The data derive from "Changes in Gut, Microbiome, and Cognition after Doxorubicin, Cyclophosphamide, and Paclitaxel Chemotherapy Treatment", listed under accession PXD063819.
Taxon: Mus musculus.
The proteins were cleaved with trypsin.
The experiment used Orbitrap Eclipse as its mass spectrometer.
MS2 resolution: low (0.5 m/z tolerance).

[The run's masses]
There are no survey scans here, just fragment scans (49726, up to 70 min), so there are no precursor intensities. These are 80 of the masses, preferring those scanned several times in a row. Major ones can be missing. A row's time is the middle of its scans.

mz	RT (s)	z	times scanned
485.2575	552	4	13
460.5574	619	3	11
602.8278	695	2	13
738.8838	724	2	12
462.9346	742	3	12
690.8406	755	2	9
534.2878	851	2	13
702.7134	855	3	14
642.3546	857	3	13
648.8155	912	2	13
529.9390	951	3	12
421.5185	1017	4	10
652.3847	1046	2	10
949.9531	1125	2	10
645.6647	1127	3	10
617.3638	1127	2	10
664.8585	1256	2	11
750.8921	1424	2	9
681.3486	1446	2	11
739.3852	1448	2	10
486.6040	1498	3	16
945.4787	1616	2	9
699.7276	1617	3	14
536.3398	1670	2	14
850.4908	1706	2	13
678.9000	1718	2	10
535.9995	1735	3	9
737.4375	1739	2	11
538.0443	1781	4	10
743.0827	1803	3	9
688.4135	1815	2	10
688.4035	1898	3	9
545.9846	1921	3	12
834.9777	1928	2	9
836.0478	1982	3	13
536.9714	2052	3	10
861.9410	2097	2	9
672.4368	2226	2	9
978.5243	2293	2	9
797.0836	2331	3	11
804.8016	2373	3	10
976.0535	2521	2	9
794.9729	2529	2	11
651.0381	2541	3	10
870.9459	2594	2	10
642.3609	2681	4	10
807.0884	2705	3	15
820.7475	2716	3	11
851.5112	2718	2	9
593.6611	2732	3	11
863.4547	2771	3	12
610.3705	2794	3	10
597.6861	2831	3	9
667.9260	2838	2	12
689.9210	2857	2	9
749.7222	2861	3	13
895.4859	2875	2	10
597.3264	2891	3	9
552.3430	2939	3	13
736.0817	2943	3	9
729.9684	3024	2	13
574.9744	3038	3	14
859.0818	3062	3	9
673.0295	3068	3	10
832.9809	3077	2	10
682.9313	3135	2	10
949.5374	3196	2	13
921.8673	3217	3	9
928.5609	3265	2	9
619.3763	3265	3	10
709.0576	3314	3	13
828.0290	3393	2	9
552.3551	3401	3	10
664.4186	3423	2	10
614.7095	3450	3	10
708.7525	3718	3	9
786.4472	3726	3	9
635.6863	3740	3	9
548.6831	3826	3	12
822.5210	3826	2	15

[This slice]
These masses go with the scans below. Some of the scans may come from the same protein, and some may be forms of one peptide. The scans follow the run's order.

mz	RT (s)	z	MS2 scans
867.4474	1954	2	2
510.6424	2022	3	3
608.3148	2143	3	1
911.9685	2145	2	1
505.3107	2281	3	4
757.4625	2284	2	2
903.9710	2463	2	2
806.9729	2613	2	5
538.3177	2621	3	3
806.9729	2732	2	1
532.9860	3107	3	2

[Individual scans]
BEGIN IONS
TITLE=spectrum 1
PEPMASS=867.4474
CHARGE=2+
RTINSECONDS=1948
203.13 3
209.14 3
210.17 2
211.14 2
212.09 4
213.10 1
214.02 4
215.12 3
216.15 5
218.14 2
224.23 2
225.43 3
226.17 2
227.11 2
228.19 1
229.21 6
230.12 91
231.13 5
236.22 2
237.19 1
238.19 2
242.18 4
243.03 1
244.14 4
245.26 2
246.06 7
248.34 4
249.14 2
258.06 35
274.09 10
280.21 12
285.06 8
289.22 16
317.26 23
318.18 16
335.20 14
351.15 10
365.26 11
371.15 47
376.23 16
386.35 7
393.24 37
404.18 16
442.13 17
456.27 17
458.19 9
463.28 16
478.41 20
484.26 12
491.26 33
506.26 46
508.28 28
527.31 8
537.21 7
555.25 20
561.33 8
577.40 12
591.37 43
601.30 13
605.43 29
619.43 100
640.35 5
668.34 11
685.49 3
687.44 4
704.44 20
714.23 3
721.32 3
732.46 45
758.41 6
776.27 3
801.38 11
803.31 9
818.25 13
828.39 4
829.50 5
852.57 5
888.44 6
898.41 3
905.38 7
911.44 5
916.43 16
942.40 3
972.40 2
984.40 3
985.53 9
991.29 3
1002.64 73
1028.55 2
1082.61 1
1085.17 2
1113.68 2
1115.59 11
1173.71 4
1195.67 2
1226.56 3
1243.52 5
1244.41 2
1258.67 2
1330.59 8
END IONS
Interpretation: (+229.16)-SSSQIPSPC(+57.02)LIC(+57.02)R
Conf.: 99%
Competing matches: none close
Protein: Glyoxalase domain-containing protein 5 (Glod5, Q9D8I3)
Assignments: 289.22 -> a1 | 317.26 -> b1 | 335.20 -> y2 | 376.23 -> a2 | 386.35 -> b2-H2O | 404.18 -> b2 | 463.28 -> a3 | 491.26 -> b3 | 561.33 -> y4 | 591.37 -> a4 | 601.30 -> b4-H2O | 619.43 -> b4 | 704.44 -> a5 or y5-NH3 | 721.32 -> y5 | 732.46 -> b5 | 818.25 -> y6 | 829.50 -> b6 | 898.41 -> b7-H2O | 905.38 -> y7 | 916.43 -> b7 | 984.40 -> y8-H2O | 985.53 -> y8-NH3 or a8 | 1002.64 -> y8 | 1115.59 -> y9 | 1173.71 -> b9 | 1226.56 -> y10-NH3 | 1243.52 -> y10 | 1244.41 -> y10 13C | 1330.59 -> y11

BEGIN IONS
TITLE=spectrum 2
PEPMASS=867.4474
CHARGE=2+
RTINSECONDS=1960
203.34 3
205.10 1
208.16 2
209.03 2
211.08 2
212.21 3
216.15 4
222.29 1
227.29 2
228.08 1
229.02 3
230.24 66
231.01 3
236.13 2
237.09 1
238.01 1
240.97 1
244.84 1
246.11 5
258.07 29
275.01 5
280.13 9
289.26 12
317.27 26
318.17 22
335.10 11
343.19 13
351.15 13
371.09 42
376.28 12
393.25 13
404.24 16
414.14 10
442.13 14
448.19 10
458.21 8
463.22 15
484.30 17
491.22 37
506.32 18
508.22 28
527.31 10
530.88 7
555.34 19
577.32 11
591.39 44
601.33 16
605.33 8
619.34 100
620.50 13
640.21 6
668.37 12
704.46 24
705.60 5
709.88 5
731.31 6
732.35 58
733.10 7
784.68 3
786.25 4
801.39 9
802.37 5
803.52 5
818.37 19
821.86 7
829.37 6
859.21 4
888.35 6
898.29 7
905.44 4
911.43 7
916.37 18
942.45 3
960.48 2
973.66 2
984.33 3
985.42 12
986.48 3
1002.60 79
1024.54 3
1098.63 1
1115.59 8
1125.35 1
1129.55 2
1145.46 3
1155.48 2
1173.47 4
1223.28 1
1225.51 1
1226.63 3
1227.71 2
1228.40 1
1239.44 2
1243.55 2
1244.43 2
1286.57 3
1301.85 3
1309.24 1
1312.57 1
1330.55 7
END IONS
The same precursor as scan 1 and at about the same time. Shared peaks include that scan's b6, b7, b9, y2, y6, y7, y8 and y9.
Interpretation: (+229.16)-SSSQIPSPC(+57.02)LIC(+57.02)R
Conf.: 99%
Competing matches: none close
Protein: Glyoxalase domain-containing protein 5 (Glod5, Q9D8I3)
Assignments: 289.26 -> a1 | 317.27 -> b1 | 335.10 -> y2 | 376.28 -> a2 | 404.24 -> b2 | 448.19 -> y3 | 463.22 -> a3 | 491.22 -> b3 | 591.39 -> a4 | 601.33 -> b4-H2O | 619.34 -> b4 | 620.50 -> b4 13C | 704.46 -> a5 | 732.35 -> b5 | 801.39 -> y6-NH3 | 802.37 -> y6-NH3 13C | 818.37 -> y6 | 829.37 -> b6 | 888.35 -> y7-NH3 | 905.44 -> y7 | 916.37 -> b7 | 985.42 -> y8-NH3 | 986.48 -> y8-NH3 13C | 1002.60 -> y8 | 1115.59 -> y9 | 1173.47 -> b9 | 1226.63 -> y10-NH3 | 1227.71 -> y10-NH3 13C | 1286.57 -> b10

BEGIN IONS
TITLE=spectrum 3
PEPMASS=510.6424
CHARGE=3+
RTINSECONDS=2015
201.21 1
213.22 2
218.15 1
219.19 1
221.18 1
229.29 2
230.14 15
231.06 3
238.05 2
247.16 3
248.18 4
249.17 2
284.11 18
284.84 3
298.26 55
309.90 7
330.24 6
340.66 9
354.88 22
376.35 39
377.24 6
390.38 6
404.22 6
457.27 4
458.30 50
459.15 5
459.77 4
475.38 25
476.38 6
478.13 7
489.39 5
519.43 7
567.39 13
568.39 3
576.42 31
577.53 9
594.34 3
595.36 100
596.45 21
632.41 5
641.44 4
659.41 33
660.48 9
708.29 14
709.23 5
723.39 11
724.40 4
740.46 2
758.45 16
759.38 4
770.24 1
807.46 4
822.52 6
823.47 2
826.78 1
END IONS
Interpretation: (+229.16)-LDHIVM(+15.99)TVK(+229.16)
Conf.: 99%
Competing matches: none close
Protein: Glyoxalase domain-containing protein 5 (Glod5, Q9D8I3)
Assignments: 298.26 -> b3²⁺ | 354.88 -> b4²⁺ | 376.35 -> y1 | 377.24 -> y1 13C | 404.22 -> b5²⁺ | 458.30 -> b2 | 459.15 -> b2 13C | 475.38 -> y2 | 476.38 -> y2 13C | 567.39 -> a3 | 576.42 -> y3 | 577.53 -> y3 13C | 594.34 -> y8²⁺ | 595.36 -> b3 | 596.45 -> b3 13C | 723.39 -> y4 | 724.40 -> y4 13C | 807.46 -> b5 | 822.52 -> y5 | 823.47 -> y5 13C

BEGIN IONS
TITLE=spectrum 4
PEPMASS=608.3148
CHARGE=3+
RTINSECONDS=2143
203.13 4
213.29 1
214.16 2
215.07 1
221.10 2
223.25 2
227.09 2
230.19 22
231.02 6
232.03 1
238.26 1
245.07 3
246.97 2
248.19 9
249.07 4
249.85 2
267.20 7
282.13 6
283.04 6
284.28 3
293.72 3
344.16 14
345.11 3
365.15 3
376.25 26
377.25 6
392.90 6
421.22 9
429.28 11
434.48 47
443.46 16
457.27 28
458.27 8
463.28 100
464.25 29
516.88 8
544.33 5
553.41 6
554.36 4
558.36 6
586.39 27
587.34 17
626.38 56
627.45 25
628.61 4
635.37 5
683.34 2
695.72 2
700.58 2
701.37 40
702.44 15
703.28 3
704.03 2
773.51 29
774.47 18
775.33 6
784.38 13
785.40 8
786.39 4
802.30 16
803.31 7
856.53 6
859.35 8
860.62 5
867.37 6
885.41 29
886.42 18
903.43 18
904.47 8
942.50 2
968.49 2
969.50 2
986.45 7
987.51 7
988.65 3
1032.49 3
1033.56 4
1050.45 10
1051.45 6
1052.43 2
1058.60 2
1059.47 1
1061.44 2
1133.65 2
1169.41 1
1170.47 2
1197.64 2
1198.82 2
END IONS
Interpretation: (+229.16)-NIEDTTM(+15.99)FYSK(+229.16)
Conf.: 99%
Competing matches: none close
Protein: Glyoxalase domain-containing protein 5 (Glod5, Q9D8I3)
Assignments: 344.16 -> b1 | 376.25 -> y1 | 377.25 -> y1 13C | 429.28 -> a2 | 443.46 -> b6-H2O²⁺ | 457.27 -> b2 | 458.27 -> b2 13C | 463.28 -> y2 | 464.25 -> y2 13C | 516.88 -> b7-H2O²⁺ | 558.36 -> a3 | 586.39 -> b3 | 626.38 -> y3 | 627.45 -> y3 13C | 683.34 -> b4-H2O | 701.37 -> b4 | 702.44 -> b4 13C | 773.51 -> y4 | 774.47 -> y4 13C | 784.38 -> b5-H2O | 802.30 -> b5 | 803.31 -> b5 13C | 885.41 -> b6-H2O | 886.42 -> b6-H2O 13C | 903.43 -> b6 | 904.47 -> b6 13C | 1032.49 -> b7-H2O | 1050.45 -> b7 | 1051.45 -> b7 13C | 1197.64 -> b8 | 1198.82 -> b8 13C

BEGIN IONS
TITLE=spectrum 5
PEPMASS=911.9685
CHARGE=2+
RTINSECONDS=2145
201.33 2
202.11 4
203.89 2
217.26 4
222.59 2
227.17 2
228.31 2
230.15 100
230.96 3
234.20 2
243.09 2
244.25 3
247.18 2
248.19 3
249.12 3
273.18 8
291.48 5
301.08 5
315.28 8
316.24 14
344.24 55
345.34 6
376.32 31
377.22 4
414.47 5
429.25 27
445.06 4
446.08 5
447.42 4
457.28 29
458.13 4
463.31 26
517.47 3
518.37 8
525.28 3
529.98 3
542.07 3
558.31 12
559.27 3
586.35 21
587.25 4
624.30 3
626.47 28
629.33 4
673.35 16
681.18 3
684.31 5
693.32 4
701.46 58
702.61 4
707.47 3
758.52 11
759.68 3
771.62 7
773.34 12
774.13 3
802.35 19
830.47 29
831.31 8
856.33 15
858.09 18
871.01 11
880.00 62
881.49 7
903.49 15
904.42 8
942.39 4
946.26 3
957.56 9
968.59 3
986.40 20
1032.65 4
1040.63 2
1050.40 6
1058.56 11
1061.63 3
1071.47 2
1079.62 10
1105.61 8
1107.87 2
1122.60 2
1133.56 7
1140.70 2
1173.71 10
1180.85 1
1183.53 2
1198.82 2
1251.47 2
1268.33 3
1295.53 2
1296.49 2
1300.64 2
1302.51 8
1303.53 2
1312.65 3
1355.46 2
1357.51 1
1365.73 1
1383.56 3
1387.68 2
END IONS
The same neutral mass as scan 4, in a different charge state and at about the same time. Recurring here: scan 4's b2, b3, b4, b5, y1, y2, y3 and y4.
Interpretation: (+229.16)-NIEDTTM(+15.99)FYSK(+229.16)
Conf.: 99%
Competing matches: none close
Protein: Glyoxalase domain-containing protein 5 (Glod5, Q9D8I3)
Assignments: 316.24 -> a1 | 344.24 -> b1 | 376.32 -> y1 | 377.22 -> y1 13C | 429.25 -> a2 | 457.28 -> b2 | 458.13 -> b2 13C | 463.31 -> y2 | 558.31 -> a3 | 586.35 -> b3 | 587.25 -> b3 13C | 626.47 -> y3 | 673.35 -> a4 | 684.31 -> b4-NH3 | 701.46 -> b4 | 702.61 -> b4 13C | 773.34 -> y4 | 802.35 -> b5 | 1105.61 -> y7-NH3 | 1122.60 -> y7

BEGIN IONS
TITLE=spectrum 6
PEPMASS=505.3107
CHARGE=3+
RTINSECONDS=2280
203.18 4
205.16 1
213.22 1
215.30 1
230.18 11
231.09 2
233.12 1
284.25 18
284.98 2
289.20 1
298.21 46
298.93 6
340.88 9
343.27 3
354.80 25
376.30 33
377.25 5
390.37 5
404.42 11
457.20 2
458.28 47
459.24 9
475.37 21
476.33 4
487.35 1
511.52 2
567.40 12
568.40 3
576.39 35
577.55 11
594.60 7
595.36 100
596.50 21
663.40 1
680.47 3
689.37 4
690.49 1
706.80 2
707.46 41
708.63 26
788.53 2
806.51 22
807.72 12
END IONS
Relative to scan 3, this peptide measures about 16.00 Da lighter. The peaks in common include that scan's b2, b3, b3²⁺, b5²⁺, y1, y2 and y3. Shifted by that mass: scan 3's y4 to 707.46, y5 to 806.51.
Interpretation: (+229.16)-LDHIVMTVK(+229.16)
Conf.: 99%
Competing matches: none close
Protein: Glyoxalase domain-containing protein 5 (Glod5, Q9D8I3)
Assignments: 298.21 -> b3²⁺ | 343.27 -> b1 | 376.30 -> y1 | 377.25 -> y1 13C | 404.42 -> b5²⁺ | 458.28 -> b2 | 459.24 -> b2 13C | 475.37 -> y2 | 476.33 -> y2 13C | 567.40 -> a3 | 576.39 -> y3 | 577.55 -> y3 13C | 595.36 -> b3 | 596.50 -> b3 13C | 707.46 -> y4 | 788.53 -> y5-H2O | 806.51 -> y5

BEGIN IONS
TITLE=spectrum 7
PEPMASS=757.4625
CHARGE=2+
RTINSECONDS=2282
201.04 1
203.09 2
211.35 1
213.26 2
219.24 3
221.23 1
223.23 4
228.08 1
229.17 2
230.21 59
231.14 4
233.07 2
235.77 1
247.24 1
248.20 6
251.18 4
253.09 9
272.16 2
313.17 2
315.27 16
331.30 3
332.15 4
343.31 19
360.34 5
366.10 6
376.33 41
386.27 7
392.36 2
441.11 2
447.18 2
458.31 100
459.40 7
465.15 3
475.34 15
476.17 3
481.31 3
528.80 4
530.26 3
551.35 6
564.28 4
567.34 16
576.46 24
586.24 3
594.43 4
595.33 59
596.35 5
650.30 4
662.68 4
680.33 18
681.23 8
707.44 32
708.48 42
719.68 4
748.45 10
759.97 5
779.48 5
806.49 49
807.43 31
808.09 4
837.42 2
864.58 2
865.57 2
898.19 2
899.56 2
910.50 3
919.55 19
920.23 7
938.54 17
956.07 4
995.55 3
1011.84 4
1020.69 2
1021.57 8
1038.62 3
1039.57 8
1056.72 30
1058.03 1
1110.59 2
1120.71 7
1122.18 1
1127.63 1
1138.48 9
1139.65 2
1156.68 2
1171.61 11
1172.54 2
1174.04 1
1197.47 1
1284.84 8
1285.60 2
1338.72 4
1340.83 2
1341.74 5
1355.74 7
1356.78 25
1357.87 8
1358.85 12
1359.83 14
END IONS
Same neutral mass as scan 6, at another charge and at about the same time. Recurring here: that scan's b1, b2, b3, y1, y2, y3, y4 and y5.
Interpretation: (+229.16)-LDHIVMTVK(+229.16)
Conf.: 99%
Competing matches: none close
Protein: Glyoxalase domain-containing protein 5 (Glod5, Q9D8I3)
Assignments: 315.27 -> a1 | 343.31 -> b1 | 376.33 -> y1 | 458.31 -> b2 | 459.40 -> b2 13C | 475.34 -> y2 | 476.17 -> y2 13C | 528.80 -> y7²⁺ | 567.34 -> a3 | 576.46 -> y3 | 595.33 -> b3 | 596.35 -> b3 13C | 680.33 -> a4 | 707.44 -> y4 | 708.48 -> b4 | 748.45 -> precursor-H2O²⁺ | 779.48 -> a5 | 806.49 -> y5 | 910.50 -> a6 | 919.55 -> y6 | 938.54 -> b6 | 1021.57 -> b7-H2O | 1038.62 -> y7-H2O | 1056.72 -> y7 | 1120.71 -> b8-H2O | 1138.48 -> b8 | 1139.65 -> b8 13C | 1171.61 -> y8 | 1172.54 -> y8 13C

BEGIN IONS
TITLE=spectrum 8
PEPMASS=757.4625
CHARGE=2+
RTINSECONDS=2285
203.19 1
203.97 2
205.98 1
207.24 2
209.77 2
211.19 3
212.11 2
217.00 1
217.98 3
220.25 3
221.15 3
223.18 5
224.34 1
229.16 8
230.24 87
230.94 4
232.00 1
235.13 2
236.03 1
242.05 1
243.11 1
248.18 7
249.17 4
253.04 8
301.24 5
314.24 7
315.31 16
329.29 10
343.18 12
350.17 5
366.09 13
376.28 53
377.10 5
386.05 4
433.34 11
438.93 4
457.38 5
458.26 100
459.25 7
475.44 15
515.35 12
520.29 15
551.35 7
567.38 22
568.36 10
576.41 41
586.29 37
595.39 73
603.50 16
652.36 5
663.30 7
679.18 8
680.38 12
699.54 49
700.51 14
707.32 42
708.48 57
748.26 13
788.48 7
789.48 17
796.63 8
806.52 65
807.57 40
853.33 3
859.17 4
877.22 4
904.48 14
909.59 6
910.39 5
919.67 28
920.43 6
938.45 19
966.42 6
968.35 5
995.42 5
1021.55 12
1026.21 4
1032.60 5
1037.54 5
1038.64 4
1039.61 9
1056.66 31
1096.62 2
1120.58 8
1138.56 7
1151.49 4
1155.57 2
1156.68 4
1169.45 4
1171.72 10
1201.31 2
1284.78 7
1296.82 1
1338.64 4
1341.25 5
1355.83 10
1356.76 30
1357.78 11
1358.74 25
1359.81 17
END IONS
Same precursor as scan 7 and at about the same time. Recurring here: scan 7's y1, y2, y3, y4, y5, y6, y7 and y8.
Interpretation: (+229.16)-LDHIVMTVK(+229.16)
Conf.: 99%
Competing matches: none close
Protein: Glyoxalase domain-containing protein 5 (Glod5, Q9D8I3)
Assignments: 315.31 -> a1 | 343.18 -> b1 | 376.28 -> y1 | 377.10 -> y1 13C | 457.38 -> y2-H2O | 458.26 -> b2 | 459.25 -> b2 13C | 475.44 -> y2 | 567.38 -> a3 | 576.41 -> y3 | 586.29 -> y8²⁺ | 595.39 -> b3 | 707.32 -> y4 | 708.48 -> b4 | 788.48 -> y5-H2O | 789.48 -> b5-H2O or y5-NH3 | 806.52 -> y5 | 919.67 -> y6 | 938.45 -> b6 | 1021.55 -> b7-H2O | 1039.61 -> b7 | 1056.66 -> y7 | 1120.58 -> b8-H2O | 1138.56 -> b8 | 1171.72 -> y8

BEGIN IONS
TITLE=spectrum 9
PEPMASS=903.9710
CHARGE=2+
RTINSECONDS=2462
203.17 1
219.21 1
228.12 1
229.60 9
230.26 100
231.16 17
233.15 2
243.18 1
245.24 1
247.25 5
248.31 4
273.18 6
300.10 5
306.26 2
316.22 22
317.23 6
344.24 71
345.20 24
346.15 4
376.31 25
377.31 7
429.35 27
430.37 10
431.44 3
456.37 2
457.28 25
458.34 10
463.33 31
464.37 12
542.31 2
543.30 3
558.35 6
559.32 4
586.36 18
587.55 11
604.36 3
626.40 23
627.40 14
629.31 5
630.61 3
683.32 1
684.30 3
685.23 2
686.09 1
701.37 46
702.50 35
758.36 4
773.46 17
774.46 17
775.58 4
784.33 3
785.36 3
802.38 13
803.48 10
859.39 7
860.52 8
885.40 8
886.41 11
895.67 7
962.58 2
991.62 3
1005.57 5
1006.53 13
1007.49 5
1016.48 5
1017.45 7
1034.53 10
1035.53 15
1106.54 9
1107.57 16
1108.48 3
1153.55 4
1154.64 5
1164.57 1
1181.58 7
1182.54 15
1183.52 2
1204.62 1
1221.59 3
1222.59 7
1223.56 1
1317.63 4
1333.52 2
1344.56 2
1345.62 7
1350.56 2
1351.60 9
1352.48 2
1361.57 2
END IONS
Compared with scan 5, this peptide measures about 15.99 Da lighter. The peaks in common include that scan's b2, b3, b4, b5, y1, y2, y3 and y4. Moved by the same mass: scan 5's y7 to 1106.54.
Interpretation: (+229.16)-NIEDTTMFYSK(+229.16)
Conf.: 99%
Competing matches: none close
Protein: Glyoxalase domain-containing protein 5 (Glod5, Q9D8I3)
Assignments: 316.22 -> a1 | 344.24 -> b1 | 376.31 -> y1 | 377.31 -> y1 13C | 429.35 -> a2 | 457.28 -> b2 | 458.34 -> b2 13C | 463.33 -> y2 | 464.37 -> y2 13C | 558.35 -> a3 | 586.36 -> b3 | 626.40 -> y3 | 684.30 -> b4-NH3 | 701.37 -> b4 | 773.46 -> y4 | 774.46 -> a5 | 784.33 -> b5-H2O | 785.36 -> b5-NH3 | 802.38 -> b5 | 885.40 -> b6-H2O | 886.41 -> b6-NH3 | 1005.57 -> y6 | 1006.53 -> a7 | 1016.48 -> b7-H2O | 1017.45 -> b7-NH3 | 1034.53 -> b7 | 1106.54 -> y7 | 1153.55 -> a8 | 1164.57 -> b8-NH3 | 1181.58 -> b8 | 1221.59 -> y8

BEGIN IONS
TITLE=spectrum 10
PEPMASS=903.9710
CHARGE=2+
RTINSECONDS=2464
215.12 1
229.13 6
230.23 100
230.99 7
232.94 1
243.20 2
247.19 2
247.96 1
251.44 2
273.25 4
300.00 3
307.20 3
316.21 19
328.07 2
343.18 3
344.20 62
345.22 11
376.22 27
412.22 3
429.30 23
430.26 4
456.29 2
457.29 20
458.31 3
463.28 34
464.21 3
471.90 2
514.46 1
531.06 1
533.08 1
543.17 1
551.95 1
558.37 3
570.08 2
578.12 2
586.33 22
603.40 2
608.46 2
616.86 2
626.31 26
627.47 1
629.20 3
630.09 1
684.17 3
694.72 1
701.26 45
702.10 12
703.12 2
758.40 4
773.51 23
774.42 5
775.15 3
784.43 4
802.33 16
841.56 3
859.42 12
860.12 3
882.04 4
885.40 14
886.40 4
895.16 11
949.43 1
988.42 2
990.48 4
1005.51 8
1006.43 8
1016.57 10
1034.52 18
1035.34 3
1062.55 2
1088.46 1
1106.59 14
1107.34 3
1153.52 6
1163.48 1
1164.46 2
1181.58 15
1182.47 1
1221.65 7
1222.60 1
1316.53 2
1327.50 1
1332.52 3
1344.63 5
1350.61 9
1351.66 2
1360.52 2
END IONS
The same precursor as scan 9 and at about the same time. Recurring here: scan 9's b8, y1, y2, y3, y4, y6, y7 and y8.
Interpretation: (+229.16)-NIEDTTMFYSK(+229.16)
Conf.: 99%
Competing matches: none close
Protein: Glyoxalase domain-containing protein 5 (Glod5, Q9D8I3)
Assignments: 316.21 -> a1 | 344.20 -> b1 | 376.22 -> y1 | 429.30 -> a2 | 457.29 -> b2 | 458.31 -> b2 13C | 463.28 -> y2 | 464.21 -> y2 13C | 558.37 -> a3 | 586.33 -> b3 | 626.31 -> y3 | 627.47 -> y3 13C | 701.26 -> b4 | 702.10 -> b4 13C | 773.51 -> y4 | 784.43 -> b5-H2O | 802.33 -> b5 | 885.40 -> b6-H2O | 895.16 -> precursor-H2O²⁺ | 1005.51 -> y6 | 1016.57 -> b7-H2O | 1034.52 -> b7 | 1035.34 -> b7 13C | 1106.59 -> y7 | 1153.52 -> a8 | 1181.58 -> b8 | 1182.47 -> b8 13C | 1221.65 -> y8 | 1222.60 -> y8 13C | 1344.63 -> b9 | 1350.61 -> y9 | 1351.66 -> y9 13C

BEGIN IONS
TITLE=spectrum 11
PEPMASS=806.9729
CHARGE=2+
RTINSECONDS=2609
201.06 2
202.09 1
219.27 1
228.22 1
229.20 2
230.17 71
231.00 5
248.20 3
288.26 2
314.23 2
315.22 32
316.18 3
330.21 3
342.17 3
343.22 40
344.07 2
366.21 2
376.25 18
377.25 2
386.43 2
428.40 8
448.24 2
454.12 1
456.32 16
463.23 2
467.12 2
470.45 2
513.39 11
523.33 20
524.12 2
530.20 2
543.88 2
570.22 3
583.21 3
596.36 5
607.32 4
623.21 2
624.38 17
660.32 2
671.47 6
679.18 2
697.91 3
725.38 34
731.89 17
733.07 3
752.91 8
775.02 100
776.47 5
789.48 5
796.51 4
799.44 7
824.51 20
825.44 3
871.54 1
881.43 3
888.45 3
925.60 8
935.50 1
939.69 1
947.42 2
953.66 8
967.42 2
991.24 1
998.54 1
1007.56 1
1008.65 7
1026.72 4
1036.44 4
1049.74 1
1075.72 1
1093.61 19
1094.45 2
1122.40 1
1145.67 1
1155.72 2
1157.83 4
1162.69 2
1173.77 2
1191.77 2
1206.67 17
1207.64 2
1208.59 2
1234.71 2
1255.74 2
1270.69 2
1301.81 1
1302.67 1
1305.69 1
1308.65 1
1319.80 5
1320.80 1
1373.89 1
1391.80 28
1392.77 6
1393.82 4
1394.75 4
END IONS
Interpretation: (+229.16)-ILGM(+15.99)EVTTFK(+229.16)
Conf.: 99%
Competing matches: none close
Protein: Glyoxalase domain-containing protein 5 (Glod5, Q9D8I3)
Assignments: 315.22 -> a1 | 343.22 -> b1 | 376.25 -> y1 | 377.25 -> y1 13C | 428.40 -> a2 | 456.32 -> b2 | 513.39 -> b3 | 523.33 -> y2 | 607.32 -> y3-NH3 | 624.38 -> y3 | 660.32 -> b4 | 725.38 -> y4 | 789.48 -> b5 | 824.51 -> y5 | 825.44 -> y5 13C | 888.45 -> b6 | 953.66 -> y6

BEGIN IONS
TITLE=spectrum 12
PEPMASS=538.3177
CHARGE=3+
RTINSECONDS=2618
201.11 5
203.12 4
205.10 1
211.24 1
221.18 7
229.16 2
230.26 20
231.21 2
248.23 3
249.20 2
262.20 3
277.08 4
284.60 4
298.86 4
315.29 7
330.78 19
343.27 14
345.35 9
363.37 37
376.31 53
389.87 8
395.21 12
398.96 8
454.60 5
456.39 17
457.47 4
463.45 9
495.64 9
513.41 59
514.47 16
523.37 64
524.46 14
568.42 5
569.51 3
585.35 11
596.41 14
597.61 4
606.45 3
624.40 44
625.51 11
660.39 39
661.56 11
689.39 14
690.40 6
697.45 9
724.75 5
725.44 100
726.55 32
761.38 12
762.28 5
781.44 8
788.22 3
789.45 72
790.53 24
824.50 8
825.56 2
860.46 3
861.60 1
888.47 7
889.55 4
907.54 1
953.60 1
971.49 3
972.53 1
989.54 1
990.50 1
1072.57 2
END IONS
The same neutral mass as scan 11, at another charge and at about the same time. Recurring here: scan 11's b5, b6, y1, y2, y3, y4, y5 and y6.
Interpretation: (+229.16)-ILGM(+15.99)EVTTFK(+229.16)
Conf.: 99%
Competing matches: none close
Protein: Glyoxalase domain-containing protein 5 (Glod5, Q9D8I3)
Assignments: 262.20 -> y2²⁺ | 315.29 -> a1 | 330.78 -> b4²⁺ | 343.27 -> b1 | 363.37 -> y4²⁺ | 376.31 -> y1 | 395.21 -> b5²⁺ | 456.39 -> b2 | 457.47 -> b2 13C | 495.64 -> b7²⁺ | 513.41 -> b3 | 514.47 -> b3 13C | 523.37 -> y2 | 524.46 -> y2 13C | 606.45 -> y3-H2O | 624.40 -> y3 | 625.51 -> y3 13C | 660.39 -> b4 | 661.56 -> b4 13C | 725.44 -> y4 | 726.55 -> y4 13C | 789.45 -> b5 | 790.53 -> b5 13C | 824.50 -> y5 | 825.56 -> y5 13C | 888.47 -> b6 | 889.55 -> b6 13C | 953.60 -> y6 | 989.54 -> b7 | 990.50 -> b7 13C

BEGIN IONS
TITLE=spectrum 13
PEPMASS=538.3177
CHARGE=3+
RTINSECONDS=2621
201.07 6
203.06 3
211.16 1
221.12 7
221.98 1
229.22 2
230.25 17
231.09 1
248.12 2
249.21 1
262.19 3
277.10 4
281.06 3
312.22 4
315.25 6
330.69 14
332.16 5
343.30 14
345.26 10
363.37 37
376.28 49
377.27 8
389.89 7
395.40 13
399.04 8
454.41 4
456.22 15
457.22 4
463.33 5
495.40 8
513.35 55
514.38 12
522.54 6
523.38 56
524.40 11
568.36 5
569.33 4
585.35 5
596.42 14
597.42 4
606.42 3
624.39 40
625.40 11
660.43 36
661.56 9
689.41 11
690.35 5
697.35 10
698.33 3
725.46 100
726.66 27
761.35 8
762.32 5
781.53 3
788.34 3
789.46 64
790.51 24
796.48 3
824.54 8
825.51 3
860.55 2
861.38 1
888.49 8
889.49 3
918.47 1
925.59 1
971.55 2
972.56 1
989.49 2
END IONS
Same precursor as scan 12 and at about the same time. The peaks in common include scan 12's b6, y1, y2, y2²⁺, y3, y4, y4²⁺ and y5.
Interpretation: (+229.16)-ILGM(+15.99)EVTTFK(+229.16)
Conf.: 99%
Competing matches: none close
Protein: Glyoxalase domain-containing protein 5 (Glod5, Q9D8I3)
Assignments: 262.19 -> y2²⁺ | 315.25 -> a1 | 330.69 -> b4²⁺ | 343.30 -> b1 | 363.37 -> y4²⁺ | 376.28 -> y1 | 377.27 -> y1 13C | 395.40 -> b5²⁺ | 456.22 -> b2 | 457.22 -> b2 13C | 495.40 -> b3-H2O or b7²⁺ | 513.35 -> b3 | 514.38 -> b3 13C | 523.38 -> y2 | 524.40 -> y2 13C | 606.42 -> y3-H2O | 624.39 -> y3 | 625.40 -> y3 13C | 660.43 -> b4 | 661.56 -> b4 13C | 725.46 -> y4 | 726.66 -> y4 13C | 789.46 -> b5 | 790.51 -> b5 13C | 824.54 -> y5 | 825.51 -> y5 13C | 888.49 -> b6 | 889.49 -> b6 13C

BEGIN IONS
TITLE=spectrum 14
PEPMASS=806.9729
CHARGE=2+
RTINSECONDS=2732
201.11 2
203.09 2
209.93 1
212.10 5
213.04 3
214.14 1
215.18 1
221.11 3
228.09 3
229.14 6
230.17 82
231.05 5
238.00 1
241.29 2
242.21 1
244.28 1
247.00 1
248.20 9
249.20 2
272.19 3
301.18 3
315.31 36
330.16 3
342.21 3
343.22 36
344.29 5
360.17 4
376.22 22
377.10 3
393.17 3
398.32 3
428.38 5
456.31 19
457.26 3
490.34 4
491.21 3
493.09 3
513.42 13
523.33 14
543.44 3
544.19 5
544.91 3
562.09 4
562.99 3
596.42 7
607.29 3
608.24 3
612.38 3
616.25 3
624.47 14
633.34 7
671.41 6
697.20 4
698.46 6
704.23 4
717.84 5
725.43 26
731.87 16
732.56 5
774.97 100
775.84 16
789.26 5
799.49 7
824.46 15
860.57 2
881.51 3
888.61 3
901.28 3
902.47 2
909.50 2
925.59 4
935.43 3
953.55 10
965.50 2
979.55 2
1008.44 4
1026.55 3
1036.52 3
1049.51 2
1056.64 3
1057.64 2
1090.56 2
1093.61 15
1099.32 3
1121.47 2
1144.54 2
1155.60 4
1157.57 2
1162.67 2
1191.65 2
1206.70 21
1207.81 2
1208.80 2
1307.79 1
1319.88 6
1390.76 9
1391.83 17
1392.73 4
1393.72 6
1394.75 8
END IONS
Same precursor as scan 11, but 2 min later. The peaks in common include scan 11's b3, b6, y1, y2, y3, y4, y5 and y6.
Interpretation: (+229.16)-ILGM(+15.99)EVTTFK(+229.16)
Conf.: 99%
Competing matches: none close
Protein: Glyoxalase domain-containing protein 5 (Glod5, Q9D8I3)
Assignments: 315.31 -> a1 | 343.22 -> b1 | 376.22 -> y1 | 377.10 -> y1 13C | 428.38 -> a2 | 456.31 -> b2 | 457.26 -> b2 13C | 513.42 -> b3 | 523.33 -> y2 | 607.29 -> y3-NH3 | 624.47 -> y3 | 725.43 -> y4 | 824.46 -> y5 | 888.61 -> b6 | 953.55 -> y6 | 1090.56 -> b8

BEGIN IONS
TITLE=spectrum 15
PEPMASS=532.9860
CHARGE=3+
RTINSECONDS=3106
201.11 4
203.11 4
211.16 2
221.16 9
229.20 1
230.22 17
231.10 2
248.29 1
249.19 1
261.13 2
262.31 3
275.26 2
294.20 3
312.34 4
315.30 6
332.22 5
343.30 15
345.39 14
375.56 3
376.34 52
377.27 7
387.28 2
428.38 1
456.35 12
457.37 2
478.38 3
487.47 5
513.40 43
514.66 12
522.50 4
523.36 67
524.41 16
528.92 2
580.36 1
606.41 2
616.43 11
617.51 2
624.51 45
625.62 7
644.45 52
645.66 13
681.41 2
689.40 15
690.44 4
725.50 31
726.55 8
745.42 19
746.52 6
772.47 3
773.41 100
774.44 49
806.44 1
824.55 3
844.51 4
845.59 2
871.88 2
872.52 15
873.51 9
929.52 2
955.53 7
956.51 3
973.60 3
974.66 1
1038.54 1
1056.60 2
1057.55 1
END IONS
Relative to scan 11, this peptide measures about 16.00 Da lighter. Shared peaks include that scan's b1, b2, b3, y1, y2, y3, y4 and y5. Moved by the same mass: scan 11's b4 to 644.45, b5 to 773.41, b6 to 872.52.
Interpretation: (+229.16)-ILGMEVTTFK(+229.16)
Conf.: 99%
Competing matches: none close
Protein: Glyoxalase domain-containing protein 5 (Glod5, Q9D8I3)
Assignments: 262.31 -> y2²⁺ | 315.30 -> a1 | 343.30 -> b1 | 376.34 -> y1 | 377.27 -> y1 13C | 456.35 -> b2 | 457.37 -> b2 13C | 478.38 -> b7-H2O²⁺ | 487.47 -> b7²⁺ | 513.40 -> b3 | 523.36 -> y2 | 524.41 -> y2 13C | 528.92 -> b8-H2O²⁺ | 606.41 -> y3-H2O | 616.43 -> a4 | 624.51 -> y3 | 625.62 -> y3 13C | 644.45 -> b4 | 725.50 -> y4 | 726.55 -> y4 13C | 773.41 -> b5 | 774.44 -> b5 13C | 824.55 -> y5 | 872.52 -> b6 | 873.51 -> b6 13C | 955.53 -> b7-H2O | 956.51 -> b7-H2O 13C | 973.60 -> b7 | 974.66 -> b7 13C | 1056.60 -> b8-H2O | 1057.55 -> b8-H2O 13C

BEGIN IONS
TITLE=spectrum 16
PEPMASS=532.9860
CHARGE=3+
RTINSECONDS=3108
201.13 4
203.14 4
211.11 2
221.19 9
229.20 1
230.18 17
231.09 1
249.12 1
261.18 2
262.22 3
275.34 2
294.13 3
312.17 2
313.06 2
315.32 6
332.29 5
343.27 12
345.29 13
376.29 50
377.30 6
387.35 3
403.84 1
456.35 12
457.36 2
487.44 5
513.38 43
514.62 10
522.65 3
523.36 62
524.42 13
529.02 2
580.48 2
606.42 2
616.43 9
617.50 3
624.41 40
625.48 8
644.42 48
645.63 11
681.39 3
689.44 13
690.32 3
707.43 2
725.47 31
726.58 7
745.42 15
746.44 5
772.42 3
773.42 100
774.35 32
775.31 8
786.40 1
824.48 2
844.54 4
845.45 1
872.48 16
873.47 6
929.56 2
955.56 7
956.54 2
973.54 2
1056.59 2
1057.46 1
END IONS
Same precursor as scan 15 and at about the same time. Shared peaks include scan 15's b7, b7²⁺, y1, y2, y2²⁺, y3, y4 and y5.
Interpretation: (+229.16)-ILGMEVTTFK(+229.16)
Conf.: 99%
Competing matches: none close
Protein: Glyoxalase domain-containing protein 5 (Glod5, Q9D8I3)
Assignments: 262.22 -> y2²⁺ | 315.32 -> a1 | 343.27 -> b1 | 376.29 -> y1 | 377.30 -> y1 13C | 387.35 -> b5²⁺ | 456.35 -> b2 | 457.36 -> b2 13C | 487.44 -> b7²⁺ | 513.38 -> b3 | 523.36 -> y2 | 524.42 -> y2 13C | 616.43 -> a4 | 624.41 -> y3 | 625.48 -> y3 13C | 644.42 -> b4 | 707.43 -> y4-H2O | 725.47 -> y4 | 726.58 -> y4 13C | 745.42 -> a5 | 773.42 -> b5 | 774.35 -> b5 13C | 824.48 -> y5 | 872.48 -> b6 | 873.47 -> b6 13C | 955.56 -> b7-H2O | 956.54 -> b7-H2O 13C | 973.54 -> b7 | 1056.59 -> b8-H2O | 1057.46 -> b8-H2O 13C

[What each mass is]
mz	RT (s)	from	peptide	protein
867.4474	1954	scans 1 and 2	(+229.16)-SSSQIPSPC(+57.02)LIC(+57.02)R	Glod5
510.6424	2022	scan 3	(+229.16)-LDHIVM(+15.99)TVK(+229.16)	Glod5
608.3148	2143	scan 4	(+229.16)-NIEDTTM(+15.99)FYSK(+229.16)	Glod5
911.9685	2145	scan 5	(+229.16)-NIEDTTM(+15.99)FYSK(+229.16)	Glod5
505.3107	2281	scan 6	(+229.16)-LDHIVMTVK(+229.16)	Glod5
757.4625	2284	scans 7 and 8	(+229.16)-LDHIVMTVK(+229.16)	Glod5
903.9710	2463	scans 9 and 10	(+229.16)-NIEDTTMFYSK(+229.16)	Glod5
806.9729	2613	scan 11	(+229.16)-ILGM(+15.99)EVTTFK(+229.16)	Glod5
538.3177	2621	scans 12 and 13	(+229.16)-ILGM(+15.99)EVTTFK(+229.16)	Glod5
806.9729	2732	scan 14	(+229.16)-ILGM(+15.99)EVTTFK(+229.16)	Glod5
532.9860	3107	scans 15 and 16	(+229.16)-ILGMEVTTFK(+229.16)	Glod5

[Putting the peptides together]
- Scans 1, 2, 3, 4, 5, 6, 7, 8, 9, 10, 11, 12, 13, 14, 15 and 16: 4 peptides of Glyoxalase domain-containing protein 5 (Glod5, Q9D8I3). These scans cover residues 13-55 of its 148 residues.